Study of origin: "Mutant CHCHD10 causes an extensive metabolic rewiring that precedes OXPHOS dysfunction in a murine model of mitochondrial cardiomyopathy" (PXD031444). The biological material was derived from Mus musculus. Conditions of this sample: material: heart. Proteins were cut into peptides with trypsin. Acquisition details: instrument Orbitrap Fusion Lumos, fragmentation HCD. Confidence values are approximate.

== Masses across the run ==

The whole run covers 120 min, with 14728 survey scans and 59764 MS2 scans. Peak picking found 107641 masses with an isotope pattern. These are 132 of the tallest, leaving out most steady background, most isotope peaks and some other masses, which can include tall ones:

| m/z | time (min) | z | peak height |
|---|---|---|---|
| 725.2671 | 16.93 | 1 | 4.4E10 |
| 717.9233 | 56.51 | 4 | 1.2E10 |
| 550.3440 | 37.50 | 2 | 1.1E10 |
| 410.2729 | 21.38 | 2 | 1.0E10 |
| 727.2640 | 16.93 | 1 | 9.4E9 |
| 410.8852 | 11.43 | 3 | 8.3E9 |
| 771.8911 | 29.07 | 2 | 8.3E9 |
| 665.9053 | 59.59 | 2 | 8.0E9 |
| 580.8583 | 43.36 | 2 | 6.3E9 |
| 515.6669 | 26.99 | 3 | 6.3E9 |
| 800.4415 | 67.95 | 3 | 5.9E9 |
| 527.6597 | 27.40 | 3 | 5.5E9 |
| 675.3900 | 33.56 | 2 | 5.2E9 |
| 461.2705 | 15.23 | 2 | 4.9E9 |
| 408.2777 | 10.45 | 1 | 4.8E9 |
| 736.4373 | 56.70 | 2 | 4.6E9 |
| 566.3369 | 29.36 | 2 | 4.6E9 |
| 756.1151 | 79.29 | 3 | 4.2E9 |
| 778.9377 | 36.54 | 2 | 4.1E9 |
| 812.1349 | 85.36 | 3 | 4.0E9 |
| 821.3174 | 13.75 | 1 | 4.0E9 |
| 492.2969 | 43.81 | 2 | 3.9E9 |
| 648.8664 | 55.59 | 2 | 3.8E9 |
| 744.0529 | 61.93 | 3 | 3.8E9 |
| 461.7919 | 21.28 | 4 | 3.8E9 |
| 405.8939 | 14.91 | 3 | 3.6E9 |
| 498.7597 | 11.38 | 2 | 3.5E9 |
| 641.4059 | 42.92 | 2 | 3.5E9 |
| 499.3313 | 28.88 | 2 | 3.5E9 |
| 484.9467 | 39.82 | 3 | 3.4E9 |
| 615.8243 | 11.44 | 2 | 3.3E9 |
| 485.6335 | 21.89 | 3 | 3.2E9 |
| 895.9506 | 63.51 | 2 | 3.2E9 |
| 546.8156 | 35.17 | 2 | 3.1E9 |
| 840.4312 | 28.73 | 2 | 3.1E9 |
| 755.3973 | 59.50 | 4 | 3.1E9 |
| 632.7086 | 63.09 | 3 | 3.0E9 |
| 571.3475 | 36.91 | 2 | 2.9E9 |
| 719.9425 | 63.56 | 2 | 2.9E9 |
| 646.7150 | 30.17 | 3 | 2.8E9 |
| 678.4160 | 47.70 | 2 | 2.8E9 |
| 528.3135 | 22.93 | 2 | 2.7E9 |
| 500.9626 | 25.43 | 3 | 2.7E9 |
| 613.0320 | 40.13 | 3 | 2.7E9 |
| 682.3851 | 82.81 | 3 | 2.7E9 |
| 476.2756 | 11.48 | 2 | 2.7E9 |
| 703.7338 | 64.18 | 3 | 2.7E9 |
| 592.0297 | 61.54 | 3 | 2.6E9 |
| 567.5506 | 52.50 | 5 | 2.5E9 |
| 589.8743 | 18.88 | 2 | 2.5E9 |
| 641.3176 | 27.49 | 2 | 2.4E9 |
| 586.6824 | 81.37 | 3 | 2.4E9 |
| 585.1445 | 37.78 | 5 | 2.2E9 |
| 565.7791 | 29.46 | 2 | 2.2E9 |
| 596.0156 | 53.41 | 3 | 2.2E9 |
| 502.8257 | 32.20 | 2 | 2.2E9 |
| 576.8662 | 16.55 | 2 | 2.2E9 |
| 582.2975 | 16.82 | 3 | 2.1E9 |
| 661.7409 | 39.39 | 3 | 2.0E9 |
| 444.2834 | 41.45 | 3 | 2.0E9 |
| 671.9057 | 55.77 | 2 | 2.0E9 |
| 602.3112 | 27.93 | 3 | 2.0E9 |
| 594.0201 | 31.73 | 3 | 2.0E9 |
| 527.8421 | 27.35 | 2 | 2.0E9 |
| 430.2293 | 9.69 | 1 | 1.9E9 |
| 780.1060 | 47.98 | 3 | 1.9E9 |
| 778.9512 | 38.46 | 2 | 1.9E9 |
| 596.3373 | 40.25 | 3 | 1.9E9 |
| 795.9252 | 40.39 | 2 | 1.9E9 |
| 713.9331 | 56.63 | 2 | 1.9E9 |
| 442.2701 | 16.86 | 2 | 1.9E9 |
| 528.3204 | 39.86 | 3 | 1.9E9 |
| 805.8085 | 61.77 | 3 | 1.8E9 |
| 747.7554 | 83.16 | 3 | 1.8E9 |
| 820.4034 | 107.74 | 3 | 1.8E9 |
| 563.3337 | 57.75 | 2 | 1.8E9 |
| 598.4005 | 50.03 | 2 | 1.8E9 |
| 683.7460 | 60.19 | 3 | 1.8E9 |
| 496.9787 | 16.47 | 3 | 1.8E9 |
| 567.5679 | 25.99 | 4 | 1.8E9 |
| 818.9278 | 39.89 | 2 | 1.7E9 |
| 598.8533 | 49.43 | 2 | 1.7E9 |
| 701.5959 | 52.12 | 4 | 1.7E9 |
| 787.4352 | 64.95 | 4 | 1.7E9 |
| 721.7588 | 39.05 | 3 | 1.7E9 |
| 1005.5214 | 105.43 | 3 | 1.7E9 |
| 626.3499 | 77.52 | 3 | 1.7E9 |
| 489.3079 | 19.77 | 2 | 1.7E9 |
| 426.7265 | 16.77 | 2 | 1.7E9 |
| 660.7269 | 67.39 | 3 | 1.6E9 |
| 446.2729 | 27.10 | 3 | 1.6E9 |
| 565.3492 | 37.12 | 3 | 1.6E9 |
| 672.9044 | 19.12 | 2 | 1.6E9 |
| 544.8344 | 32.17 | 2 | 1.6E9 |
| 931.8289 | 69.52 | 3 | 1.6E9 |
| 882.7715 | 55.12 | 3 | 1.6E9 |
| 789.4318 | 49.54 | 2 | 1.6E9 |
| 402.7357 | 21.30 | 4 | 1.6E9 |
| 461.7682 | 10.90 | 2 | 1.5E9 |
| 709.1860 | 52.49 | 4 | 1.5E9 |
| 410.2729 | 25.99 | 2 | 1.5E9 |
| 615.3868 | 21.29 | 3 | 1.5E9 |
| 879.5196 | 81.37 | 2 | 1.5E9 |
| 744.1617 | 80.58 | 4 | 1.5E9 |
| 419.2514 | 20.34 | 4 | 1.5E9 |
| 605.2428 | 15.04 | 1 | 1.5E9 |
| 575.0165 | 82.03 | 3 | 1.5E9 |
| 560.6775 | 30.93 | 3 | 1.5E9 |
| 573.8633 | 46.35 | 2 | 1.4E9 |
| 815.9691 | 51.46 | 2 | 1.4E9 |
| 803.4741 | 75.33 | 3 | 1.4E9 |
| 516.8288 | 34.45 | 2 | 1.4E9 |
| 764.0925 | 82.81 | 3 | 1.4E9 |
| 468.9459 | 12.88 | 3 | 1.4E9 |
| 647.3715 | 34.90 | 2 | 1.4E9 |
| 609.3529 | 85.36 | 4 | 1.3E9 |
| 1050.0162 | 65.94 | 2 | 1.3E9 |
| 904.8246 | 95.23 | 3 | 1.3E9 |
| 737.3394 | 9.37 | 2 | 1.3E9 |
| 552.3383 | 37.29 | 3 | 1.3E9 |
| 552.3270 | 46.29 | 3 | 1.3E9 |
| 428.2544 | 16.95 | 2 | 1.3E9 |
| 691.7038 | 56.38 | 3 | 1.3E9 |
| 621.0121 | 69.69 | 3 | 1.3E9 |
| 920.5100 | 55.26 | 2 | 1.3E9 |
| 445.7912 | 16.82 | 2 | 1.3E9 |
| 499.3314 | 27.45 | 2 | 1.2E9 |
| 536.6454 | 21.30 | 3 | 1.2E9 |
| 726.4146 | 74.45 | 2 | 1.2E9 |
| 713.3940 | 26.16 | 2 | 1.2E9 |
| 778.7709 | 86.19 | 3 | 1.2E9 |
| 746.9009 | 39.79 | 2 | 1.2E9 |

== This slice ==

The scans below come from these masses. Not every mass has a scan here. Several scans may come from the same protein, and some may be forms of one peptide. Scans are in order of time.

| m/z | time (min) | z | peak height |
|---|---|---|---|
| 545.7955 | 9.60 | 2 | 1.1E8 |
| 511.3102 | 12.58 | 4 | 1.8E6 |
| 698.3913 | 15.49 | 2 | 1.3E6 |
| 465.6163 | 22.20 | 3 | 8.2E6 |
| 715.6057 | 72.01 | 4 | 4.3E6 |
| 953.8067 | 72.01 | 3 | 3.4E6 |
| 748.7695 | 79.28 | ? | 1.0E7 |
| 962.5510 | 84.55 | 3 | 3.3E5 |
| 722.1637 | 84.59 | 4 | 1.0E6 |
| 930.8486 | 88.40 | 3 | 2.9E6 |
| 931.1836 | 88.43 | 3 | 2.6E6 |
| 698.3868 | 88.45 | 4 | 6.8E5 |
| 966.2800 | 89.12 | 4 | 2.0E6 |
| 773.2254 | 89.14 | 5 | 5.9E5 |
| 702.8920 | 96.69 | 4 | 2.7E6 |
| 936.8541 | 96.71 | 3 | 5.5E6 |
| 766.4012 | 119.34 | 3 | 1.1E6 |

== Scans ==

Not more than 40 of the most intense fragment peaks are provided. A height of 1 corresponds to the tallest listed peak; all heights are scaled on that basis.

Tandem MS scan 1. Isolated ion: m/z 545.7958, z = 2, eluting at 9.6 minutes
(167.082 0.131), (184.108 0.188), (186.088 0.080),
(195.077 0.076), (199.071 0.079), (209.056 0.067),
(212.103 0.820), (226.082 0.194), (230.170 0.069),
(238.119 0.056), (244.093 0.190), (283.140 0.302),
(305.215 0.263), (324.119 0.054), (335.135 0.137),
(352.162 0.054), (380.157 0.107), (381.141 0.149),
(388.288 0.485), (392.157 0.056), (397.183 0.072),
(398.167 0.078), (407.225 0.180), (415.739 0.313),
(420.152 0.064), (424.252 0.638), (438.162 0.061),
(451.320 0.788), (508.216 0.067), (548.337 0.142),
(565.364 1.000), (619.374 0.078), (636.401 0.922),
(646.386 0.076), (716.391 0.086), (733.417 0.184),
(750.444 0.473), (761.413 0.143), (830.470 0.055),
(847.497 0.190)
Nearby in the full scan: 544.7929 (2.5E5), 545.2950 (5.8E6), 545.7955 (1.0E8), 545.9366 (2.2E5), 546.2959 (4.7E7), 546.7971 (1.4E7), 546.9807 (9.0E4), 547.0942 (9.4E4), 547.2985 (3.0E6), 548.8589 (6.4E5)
Sequences that fit:
1. ENPNANK(tmtpro) [confident]
Labelled peaks: 184.108 = NP-CO internal; 186.088 = NA internal; 212.103 = NP internal; 226.082 = b2-H2O; 244.093 = b2; 283.140 = PNA internal; 305.215 = tag ion; 324.119 = b3-NH3; 397.183 = NPNA internal; 415.739 = y5-NH3 2+; 424.252 = y5 2+; 438.162 = b4-NH3; 451.320 = y1; 508.216 = b5-H2O; 548.337 = y2-NH3; 565.364 = y2; 619.374 = y3-NH3; 636.401 = y3; 733.417 = y4-NH3; 750.444 = y4; 830.470 = y5-NH3; 847.497 = y5

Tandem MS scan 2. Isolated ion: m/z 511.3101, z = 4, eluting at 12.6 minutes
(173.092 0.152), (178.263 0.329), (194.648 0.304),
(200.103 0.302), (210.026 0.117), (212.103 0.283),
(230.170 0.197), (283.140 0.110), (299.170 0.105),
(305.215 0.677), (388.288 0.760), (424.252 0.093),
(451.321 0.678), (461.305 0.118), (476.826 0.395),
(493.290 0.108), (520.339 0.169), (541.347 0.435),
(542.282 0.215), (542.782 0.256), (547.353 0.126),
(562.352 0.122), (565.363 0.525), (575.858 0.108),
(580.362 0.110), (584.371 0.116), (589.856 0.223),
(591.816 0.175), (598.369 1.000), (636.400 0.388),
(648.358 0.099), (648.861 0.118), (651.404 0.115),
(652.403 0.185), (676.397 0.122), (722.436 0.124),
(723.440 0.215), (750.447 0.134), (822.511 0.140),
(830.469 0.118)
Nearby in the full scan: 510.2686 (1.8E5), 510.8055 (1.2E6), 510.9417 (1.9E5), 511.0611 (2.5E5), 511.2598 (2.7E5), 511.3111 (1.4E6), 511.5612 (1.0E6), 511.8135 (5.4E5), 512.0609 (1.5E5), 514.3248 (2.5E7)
Relative to scan 1, this peptide measures about 951.63 Da heavier. The peaks in common include that scan's y1, y2, y3, y4 and y5 2+.
Sequences that fit:
1. SK(tmtpro)K(tmtpro)ENPNANK(tmtpro) [confident]
Labelled peaks: 212.103 = NP internal; 283.140 = PNA internal; 305.215 = tag ion; 424.252 = y5 2+; 451.321 = y1; 476.826 = b3 2+; 493.290 = b8 3+; 520.339 = b2; 541.347 = b4 2+; 547.353 = y2-H2O; 562.352 = K(tmtpro)E internal; 565.363 = y2; 589.856 = b5-NH3 2+; 598.369 = b5 2+; 636.400 = y3; 652.403 = y9 3+; 676.397 = K(tmtpro)EN internal; 750.447 = y4; 830.469 = y5-NH3

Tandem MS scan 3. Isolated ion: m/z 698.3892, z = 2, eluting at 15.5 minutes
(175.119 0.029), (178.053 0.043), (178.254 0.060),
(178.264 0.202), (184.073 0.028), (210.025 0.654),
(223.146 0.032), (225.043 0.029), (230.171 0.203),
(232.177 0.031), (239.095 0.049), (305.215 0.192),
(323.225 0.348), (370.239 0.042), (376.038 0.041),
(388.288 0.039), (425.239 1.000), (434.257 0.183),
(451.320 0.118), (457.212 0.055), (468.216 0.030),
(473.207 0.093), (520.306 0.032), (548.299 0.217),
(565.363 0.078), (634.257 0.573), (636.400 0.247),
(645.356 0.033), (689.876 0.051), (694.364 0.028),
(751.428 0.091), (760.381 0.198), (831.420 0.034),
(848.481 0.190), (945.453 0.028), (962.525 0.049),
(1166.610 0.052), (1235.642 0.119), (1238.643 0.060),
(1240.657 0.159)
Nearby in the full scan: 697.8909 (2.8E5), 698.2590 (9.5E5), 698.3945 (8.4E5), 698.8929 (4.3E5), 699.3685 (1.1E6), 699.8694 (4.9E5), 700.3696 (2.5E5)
Relative to scan 1, this peptide measures about 305.19 Da heavier. Recurring here: scan 1's y1, y2 and y3.
Sequences that fit:
1. (tmtpro)-ENPN(deam)ANK(tmtpro) [confident]
Labelled peaks: 305.215 = tag ion; 434.257 = b1; 451.320 = y1; 520.306 = a2; 548.299 = b2; 565.363 = y2; 636.400 = y3; 645.356 = b3; 689.876 = prec-NH3 2+; 751.428 = y4; 760.381 = b4; 831.420 = b5; 848.481 = y5; 945.453 = b6; 962.525 = y6

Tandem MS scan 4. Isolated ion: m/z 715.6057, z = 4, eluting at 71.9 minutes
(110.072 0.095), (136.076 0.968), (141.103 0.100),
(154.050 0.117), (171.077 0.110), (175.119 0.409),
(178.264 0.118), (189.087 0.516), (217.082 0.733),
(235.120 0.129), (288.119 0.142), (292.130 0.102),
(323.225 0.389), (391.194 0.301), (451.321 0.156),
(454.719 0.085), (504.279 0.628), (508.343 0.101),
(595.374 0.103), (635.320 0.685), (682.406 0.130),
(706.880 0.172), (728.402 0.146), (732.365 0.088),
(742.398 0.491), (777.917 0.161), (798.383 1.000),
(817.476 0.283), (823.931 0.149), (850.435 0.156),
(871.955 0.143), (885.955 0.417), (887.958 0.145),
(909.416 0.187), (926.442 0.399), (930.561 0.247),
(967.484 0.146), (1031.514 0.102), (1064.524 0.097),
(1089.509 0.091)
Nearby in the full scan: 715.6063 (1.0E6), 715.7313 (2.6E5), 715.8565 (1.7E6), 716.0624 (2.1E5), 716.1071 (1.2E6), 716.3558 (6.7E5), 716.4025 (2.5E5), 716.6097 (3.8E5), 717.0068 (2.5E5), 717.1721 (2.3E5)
Sequences that fit:
1. (tmtpro)-SEAPPHIFSISDNAYQYMLTDR [fairly confident]
Labelled peaks: 110.072 = imm. H; 136.076 = imm. Y; 175.119 = y1; 189.087 = TD-CO internal; 217.082 = TD internal; 235.120 = PH internal; 292.130 = YQ internal; 391.194 = y3; 454.719 = y7-H2O 2+; 504.279 = y4; 635.320 = y5; 798.383 = y6; 850.435 = b13 2+; 885.955 = b14 2+; 909.416 = y7-NH3; 926.442 = y7; 967.484 = b15 2+; 1031.514 = b16 2+; 1089.509 = y8
Likely co-fragmented peptide: (tmtpro)-INVADLPDSSFSSGK(tmtpro), 3+, precursor 715.73. Ions: 451.321 = y1; 508.343 = y2; 595.374 = y3; 682.406 = y4; 817.476 = b5; 930.561 = b6

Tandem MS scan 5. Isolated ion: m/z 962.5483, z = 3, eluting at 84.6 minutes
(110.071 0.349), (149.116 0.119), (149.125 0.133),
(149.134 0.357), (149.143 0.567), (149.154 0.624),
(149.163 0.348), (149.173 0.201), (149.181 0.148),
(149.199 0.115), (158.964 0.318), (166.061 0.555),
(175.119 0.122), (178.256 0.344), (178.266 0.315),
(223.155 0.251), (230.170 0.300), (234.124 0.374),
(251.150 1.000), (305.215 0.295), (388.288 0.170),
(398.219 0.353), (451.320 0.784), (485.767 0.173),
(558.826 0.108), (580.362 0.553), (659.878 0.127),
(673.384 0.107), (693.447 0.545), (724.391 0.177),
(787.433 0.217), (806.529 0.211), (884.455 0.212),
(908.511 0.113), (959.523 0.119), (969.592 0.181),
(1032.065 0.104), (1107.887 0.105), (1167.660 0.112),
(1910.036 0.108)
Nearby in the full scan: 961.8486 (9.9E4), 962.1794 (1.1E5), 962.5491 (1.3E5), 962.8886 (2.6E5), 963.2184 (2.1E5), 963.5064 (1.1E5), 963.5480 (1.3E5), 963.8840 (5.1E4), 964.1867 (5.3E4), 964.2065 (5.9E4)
Sequences that fit:
1. IHFGATGK(tmtpro)LASADIETYLLEK(tmtpro) [confident]
Labelled peaks: 110.071 = imm. H; 223.155 = a2; 251.150 = b2; 305.215 = tag ion; 398.219 = b3; 451.320 = y1; 558.826 = b8 2+; 580.362 = y2; 693.447 = y3; 787.433 = b13 2+; 806.529 = y4; 969.592 = y5

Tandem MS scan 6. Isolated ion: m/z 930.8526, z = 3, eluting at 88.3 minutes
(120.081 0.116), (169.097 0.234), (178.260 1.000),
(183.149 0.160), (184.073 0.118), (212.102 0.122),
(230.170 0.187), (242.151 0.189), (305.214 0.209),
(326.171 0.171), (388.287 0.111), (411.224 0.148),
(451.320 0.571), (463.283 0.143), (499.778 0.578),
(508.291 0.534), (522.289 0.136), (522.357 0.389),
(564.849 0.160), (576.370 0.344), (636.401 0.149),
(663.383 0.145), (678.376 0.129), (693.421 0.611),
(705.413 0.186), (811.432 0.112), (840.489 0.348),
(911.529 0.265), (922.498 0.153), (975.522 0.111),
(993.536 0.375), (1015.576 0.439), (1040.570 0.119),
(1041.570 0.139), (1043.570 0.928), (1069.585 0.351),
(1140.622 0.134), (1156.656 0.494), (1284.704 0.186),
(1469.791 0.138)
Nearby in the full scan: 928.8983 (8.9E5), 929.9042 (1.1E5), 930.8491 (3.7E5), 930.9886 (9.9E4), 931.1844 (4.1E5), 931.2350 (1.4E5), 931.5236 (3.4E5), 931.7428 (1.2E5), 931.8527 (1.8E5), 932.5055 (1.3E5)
Sequences that fit:
1. (tmtpro)-GTLED(-h2o)QIIQANPALEAFGNAK(tmtpro) [fairly confident]
Labelled peaks: 120.081 = imm. F; 169.097 = PA internal; 212.102 = NP internal; 242.151 = QI internal; 305.214 = tag ion; 411.224 = PALE internal; 451.320 = y1; 463.283 = b2; 522.357 = y2; 576.370 = b3; 636.401 = y3; 693.421 = y4; 705.413 = b4; 840.489 = y5; 911.529 = y6; 1015.576 = a7; 1040.570 = y7; 1041.570 = y7 isotope; 1043.570 = b7; 1156.656 = b8; 1284.704 = b9; 1469.791 = b11

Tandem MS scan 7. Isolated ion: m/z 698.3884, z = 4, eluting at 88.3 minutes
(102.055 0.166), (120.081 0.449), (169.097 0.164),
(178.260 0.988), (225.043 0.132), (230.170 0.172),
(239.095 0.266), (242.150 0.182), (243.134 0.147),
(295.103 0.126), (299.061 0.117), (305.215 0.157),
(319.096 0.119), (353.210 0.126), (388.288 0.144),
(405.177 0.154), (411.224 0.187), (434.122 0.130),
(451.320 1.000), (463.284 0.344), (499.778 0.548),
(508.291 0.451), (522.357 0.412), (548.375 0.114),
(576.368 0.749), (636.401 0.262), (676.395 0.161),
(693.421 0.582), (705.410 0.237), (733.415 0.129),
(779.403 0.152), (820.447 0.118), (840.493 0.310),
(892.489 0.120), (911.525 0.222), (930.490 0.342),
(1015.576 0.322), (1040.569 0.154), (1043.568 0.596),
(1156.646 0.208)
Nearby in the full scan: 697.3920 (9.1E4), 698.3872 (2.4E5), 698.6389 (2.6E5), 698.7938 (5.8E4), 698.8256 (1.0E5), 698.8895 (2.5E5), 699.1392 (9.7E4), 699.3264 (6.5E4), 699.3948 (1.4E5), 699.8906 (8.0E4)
Same neutral mass as scan 6, in a different charge state and at about the same time. Shared peaks include scan 6's b8, y1, y2, y3, y4, y5, y6 and y7.
Sequences that fit:
1. (tmtpro)-GTLED(-h2o)QIIQANPALEAFGNAK(tmtpro) [leaning]
Labelled peaks: 102.055 = imm. E; 120.081 = imm. F; 169.097 = PA internal; 242.150 = QI internal; 243.134 = LE internal; 305.215 = tag ion; 405.177 = EAFG internal; 411.224 = PALE internal; 451.320 = y1; 463.284 = b2; 522.357 = y2; 548.375 = a3; 576.368 = b3; 636.401 = y3; 676.395 = y4-NH3; 693.421 = y4; 705.410 = b4; 840.493 = y5; 911.525 = y6; 930.490 = b6; 1015.576 = a7; 1040.569 = y7; 1043.568 = b7; 1156.646 = b8

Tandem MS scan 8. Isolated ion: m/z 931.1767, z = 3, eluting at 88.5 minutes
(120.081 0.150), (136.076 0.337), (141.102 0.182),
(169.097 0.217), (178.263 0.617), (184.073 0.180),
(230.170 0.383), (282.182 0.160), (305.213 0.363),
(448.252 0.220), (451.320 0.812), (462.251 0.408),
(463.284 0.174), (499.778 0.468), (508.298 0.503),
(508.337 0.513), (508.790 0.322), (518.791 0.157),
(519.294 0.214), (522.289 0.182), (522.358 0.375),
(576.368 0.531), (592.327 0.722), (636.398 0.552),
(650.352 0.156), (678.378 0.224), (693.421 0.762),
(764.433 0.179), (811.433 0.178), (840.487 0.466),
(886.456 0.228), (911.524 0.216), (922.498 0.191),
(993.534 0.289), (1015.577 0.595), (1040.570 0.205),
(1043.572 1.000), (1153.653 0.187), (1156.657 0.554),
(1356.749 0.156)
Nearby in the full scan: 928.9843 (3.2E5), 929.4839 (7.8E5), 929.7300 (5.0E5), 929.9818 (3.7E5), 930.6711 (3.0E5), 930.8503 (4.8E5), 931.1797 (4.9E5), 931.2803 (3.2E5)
Sequences that fit:
1. (tmtpro)-GTLEDQIIQ(-nh3)ANPALEAFGNAK(tmtpro) [doubtful]
2. (tmtpro)-GTLEDQ(-nh3)IIQANPALEAFGNAK(tmtpro) [doubtful]
3. (tmtpro)-GTLEDQIIQAN(-nh3)PALEAFGNAK(tmtpro) [doubtful]
Positional isomers that this scan does not fully resolve.
Labelled peaks under the best match: 120.081 = imm. F; 141.102 = PA-CO internal; 169.097 = PA internal; 282.182 = PAL internal; 305.213 = tag ion; 451.320 = y1; 463.284 = b2; 522.358 = y2; 576.368 = b3; 636.398 = y3; 693.421 = y4; 840.487 = y5; 911.524 = y6; 1040.570 = y7; 1043.572 = b7-H2O; 1153.653 = y8; 1156.657 = b8-H2O

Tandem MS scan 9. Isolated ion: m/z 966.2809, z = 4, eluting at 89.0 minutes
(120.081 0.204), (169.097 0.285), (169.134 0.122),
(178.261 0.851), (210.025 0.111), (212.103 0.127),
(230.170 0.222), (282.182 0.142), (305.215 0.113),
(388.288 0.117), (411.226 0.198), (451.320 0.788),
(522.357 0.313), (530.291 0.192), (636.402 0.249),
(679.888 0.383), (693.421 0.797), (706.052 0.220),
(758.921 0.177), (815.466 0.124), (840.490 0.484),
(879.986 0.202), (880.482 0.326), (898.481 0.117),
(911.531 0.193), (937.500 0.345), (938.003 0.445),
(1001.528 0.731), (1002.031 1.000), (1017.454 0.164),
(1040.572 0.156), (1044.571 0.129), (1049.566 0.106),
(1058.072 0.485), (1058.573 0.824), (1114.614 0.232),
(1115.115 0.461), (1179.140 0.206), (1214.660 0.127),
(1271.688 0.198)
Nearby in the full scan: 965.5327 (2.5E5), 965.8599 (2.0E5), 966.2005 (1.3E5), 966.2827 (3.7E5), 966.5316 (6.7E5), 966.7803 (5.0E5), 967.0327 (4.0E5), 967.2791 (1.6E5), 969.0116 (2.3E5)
Relative to scan 6, the neutral mass is about 1071.56 Da heavier. The peaks in common include scan 6's y1, y2, y3, y4, y5, y6 and y7.
Sequences that fit:
1. (tmtpro)-E(-h2o)NPNANK(tmtpro)GTLEDQIIQANPALEAFGNAK(tmtpro) [fairly confident]
Labelled peaks: 120.081 = imm. F; 169.097 = PA internal; 212.103 = NP internal; 282.182 = PAL internal; 305.215 = tag ion; 411.226 = PALE internal; 451.320 = y1; 522.357 = y2; 530.291 = b2; 636.402 = y3; 679.888 = b7 2+; 693.421 = y4; 758.921 = b9 2+; 815.466 = b10 2+; 840.490 = y5; 879.986 = b11 2+; 880.482 = b11 2+ isotope; 911.531 = y6; 937.500 = b12 2+; 938.003 = b12 2+ isotope; 1001.528 = b13 2+; 1002.031 = b13 2+ isotope; 1040.572 = y7; 1049.566 = b14-NH3 2+; 1058.072 = b14 2+; 1058.573 = b14 2+ isotope; 1114.614 = b15 2+; 1115.115 = b15 2+ isotope

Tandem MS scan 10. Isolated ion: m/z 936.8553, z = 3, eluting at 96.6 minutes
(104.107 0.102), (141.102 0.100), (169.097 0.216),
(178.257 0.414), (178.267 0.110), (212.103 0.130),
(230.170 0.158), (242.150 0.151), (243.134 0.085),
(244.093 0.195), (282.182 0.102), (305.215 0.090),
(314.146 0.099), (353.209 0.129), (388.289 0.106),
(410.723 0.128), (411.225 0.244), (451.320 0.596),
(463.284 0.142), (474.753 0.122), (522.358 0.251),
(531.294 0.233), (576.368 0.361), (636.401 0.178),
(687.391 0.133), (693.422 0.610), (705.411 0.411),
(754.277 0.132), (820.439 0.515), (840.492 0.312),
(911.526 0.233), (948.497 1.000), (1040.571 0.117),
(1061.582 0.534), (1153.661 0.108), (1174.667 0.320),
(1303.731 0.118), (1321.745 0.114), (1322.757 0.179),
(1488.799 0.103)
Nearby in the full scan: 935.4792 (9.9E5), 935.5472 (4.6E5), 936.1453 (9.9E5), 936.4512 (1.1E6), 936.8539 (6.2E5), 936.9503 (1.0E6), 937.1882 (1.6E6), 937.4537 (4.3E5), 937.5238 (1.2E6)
Against scan 6, this peptide measures about 18.01 Da heavier. Recurring here: that scan's b4, y1, y2, y3, y4, y5, y6 and y7. Shifted by that mass: scan 6's b7 to 1061.582, b8 to 1174.667.
Sequences that fit:
1. (tmtpro)-GTLEDQIIQANPALEAFGNAK(tmtpro) [confident]
Labelled peaks: 141.102 = PA-CO internal; 169.097 = PA internal; 212.103 = NP internal; 242.150 = QI internal; 243.134 = LE internal; 244.093 = DQ internal; 282.182 = PAL internal; 305.215 = tag ion; 314.146 = QAN internal; 411.225 = PALE internal; 451.320 = y1; 463.284 = b2; 522.358 = y2; 576.368 = b3; 636.401 = y3; 693.422 = y4; 705.411 = b4; 820.439 = b5; 840.492 = y5; 911.526 = y6; 948.497 = b6; 1040.571 = y7; 1061.582 = b7; 1153.661 = y8; 1174.667 = b8; 1303.731 = y10-H2O; 1321.745 = y10; 1322.757 = y10 isotope

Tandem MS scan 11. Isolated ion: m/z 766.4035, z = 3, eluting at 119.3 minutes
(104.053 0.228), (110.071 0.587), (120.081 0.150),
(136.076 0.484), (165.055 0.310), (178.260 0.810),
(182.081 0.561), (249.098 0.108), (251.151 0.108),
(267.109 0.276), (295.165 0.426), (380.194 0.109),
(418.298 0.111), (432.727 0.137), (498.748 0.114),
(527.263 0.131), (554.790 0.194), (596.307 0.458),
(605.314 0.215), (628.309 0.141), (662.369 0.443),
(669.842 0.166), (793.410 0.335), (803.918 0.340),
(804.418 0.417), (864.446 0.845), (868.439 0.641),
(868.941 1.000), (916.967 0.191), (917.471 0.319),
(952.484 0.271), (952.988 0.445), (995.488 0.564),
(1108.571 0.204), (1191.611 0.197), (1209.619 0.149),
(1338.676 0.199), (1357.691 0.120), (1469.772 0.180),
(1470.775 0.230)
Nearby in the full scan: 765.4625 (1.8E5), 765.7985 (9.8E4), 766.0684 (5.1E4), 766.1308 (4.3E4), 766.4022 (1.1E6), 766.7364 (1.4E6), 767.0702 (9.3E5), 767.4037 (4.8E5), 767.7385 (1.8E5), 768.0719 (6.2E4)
Sequences that fit:
1. (tmtpro)-IEDMAMLTFLHEPAVLY [confident]
Labelled peaks: 104.053 = imm. M; 110.071 = imm. H; 120.081 = imm. F; 136.076 = imm. Y; 182.081 = y1; 249.098 = HE-H2O internal; 251.151 = LH internal; 267.109 = HE internal; 295.165 = y2; 380.194 = LHE internal; 418.298 = b1; 527.263 = FLHE internal; 662.369 = b3; 793.410 = b4; 803.918 = b11 2+; 804.418 = b11 2+ isotope; 864.446 = b5; 868.439 = b12 2+; 868.941 = b12 2+ isotope; 916.967 = b13 2+; 917.471 = b13 2+ isotope; 952.484 = b14 2+; 952.988 = b14 2+ isotope; 995.488 = b6; 1108.571 = b7; 1191.611 = b8-H2O; 1209.619 = b8; 1338.676 = b9-H2O; 1469.772 = b10; 1470.775 = b10 isotope

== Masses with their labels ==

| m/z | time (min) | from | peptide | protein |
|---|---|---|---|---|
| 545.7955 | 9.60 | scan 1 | ENPNANK(tmtpro) | Myh6 |
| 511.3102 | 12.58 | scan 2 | SK(tmtpro)K(tmtpro)ENPNANK(tmtpro) | Myh6 |
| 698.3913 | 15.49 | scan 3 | (tmtpro)-ENPN(deam)ANK(tmtpro) | Myh6 |
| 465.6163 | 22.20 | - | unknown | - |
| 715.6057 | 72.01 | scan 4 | (tmtpro)-SEAPPHIFSISDNAYQYMLTDR | Myh6 (or a close relative) |
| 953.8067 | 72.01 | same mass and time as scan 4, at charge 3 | (tmtpro)-SEAPPHIFSISDNAYQYMLTDR | Myh6 (or a close relative) |
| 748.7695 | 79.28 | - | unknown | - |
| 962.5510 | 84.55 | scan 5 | IHFGATGK(tmtpro)LASADIETYLLEK(tmtpro) | Myh6 (or a close relative) |
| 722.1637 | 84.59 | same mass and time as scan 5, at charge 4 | IHFGATGK(tmtpro)LASADIETYLLEK(tmtpro) | Myh6 (or a close relative) |
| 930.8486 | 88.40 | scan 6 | (tmtpro)-GTLED(-h2o)QIIQANPALEAFGNAK(tmtpro) | Myh6 (or a close relative) |
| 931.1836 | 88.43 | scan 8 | (tmtpro)-GTLEDQIIQ(-nh3)ANPALEAFGNAK(tmtpro) (only a guess) | Myh6 (or a close relative), if the peptide is right |
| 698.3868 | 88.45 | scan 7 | (tmtpro)-GTLED(-h2o)QIIQANPALEAFGNAK(tmtpro) (uncertain) | Myh6 (or a close relative), if the peptide is right |
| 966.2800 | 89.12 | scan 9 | (tmtpro)-E(-h2o)NPNANK(tmtpro)GTLEDQIIQANPALEAFGNAK(tmtpro) | Myh6 |
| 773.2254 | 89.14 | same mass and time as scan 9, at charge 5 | (tmtpro)-E(-h2o)NPNANK(tmtpro)GTLEDQIIQANPALEAFGNAK(tmtpro) | Myh6 |
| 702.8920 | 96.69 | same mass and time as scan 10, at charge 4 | (tmtpro)-GTLEDQIIQANPALEAFGNAK(tmtpro) | Myh6 (or a close relative) |
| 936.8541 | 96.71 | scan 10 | (tmtpro)-GTLEDQIIQANPALEAFGNAK(tmtpro) | Myh6 (or a close relative) |
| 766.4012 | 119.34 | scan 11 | (tmtpro)-IEDMAMLTFLHEPAVLY | Myh6 (or a close relative) |

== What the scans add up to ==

- Scans 1, 2, 3, 4, 5, 6, 9, 10 and 11: 7 peptides of Myosin-6 (Myh6, Q02566). These scans cover residues 87-103, 148-169, 205-235 and 251-271 of its 1938 residues. 4 of the peptides could also come from a close relative. Scans 7 and 8 may belong here too.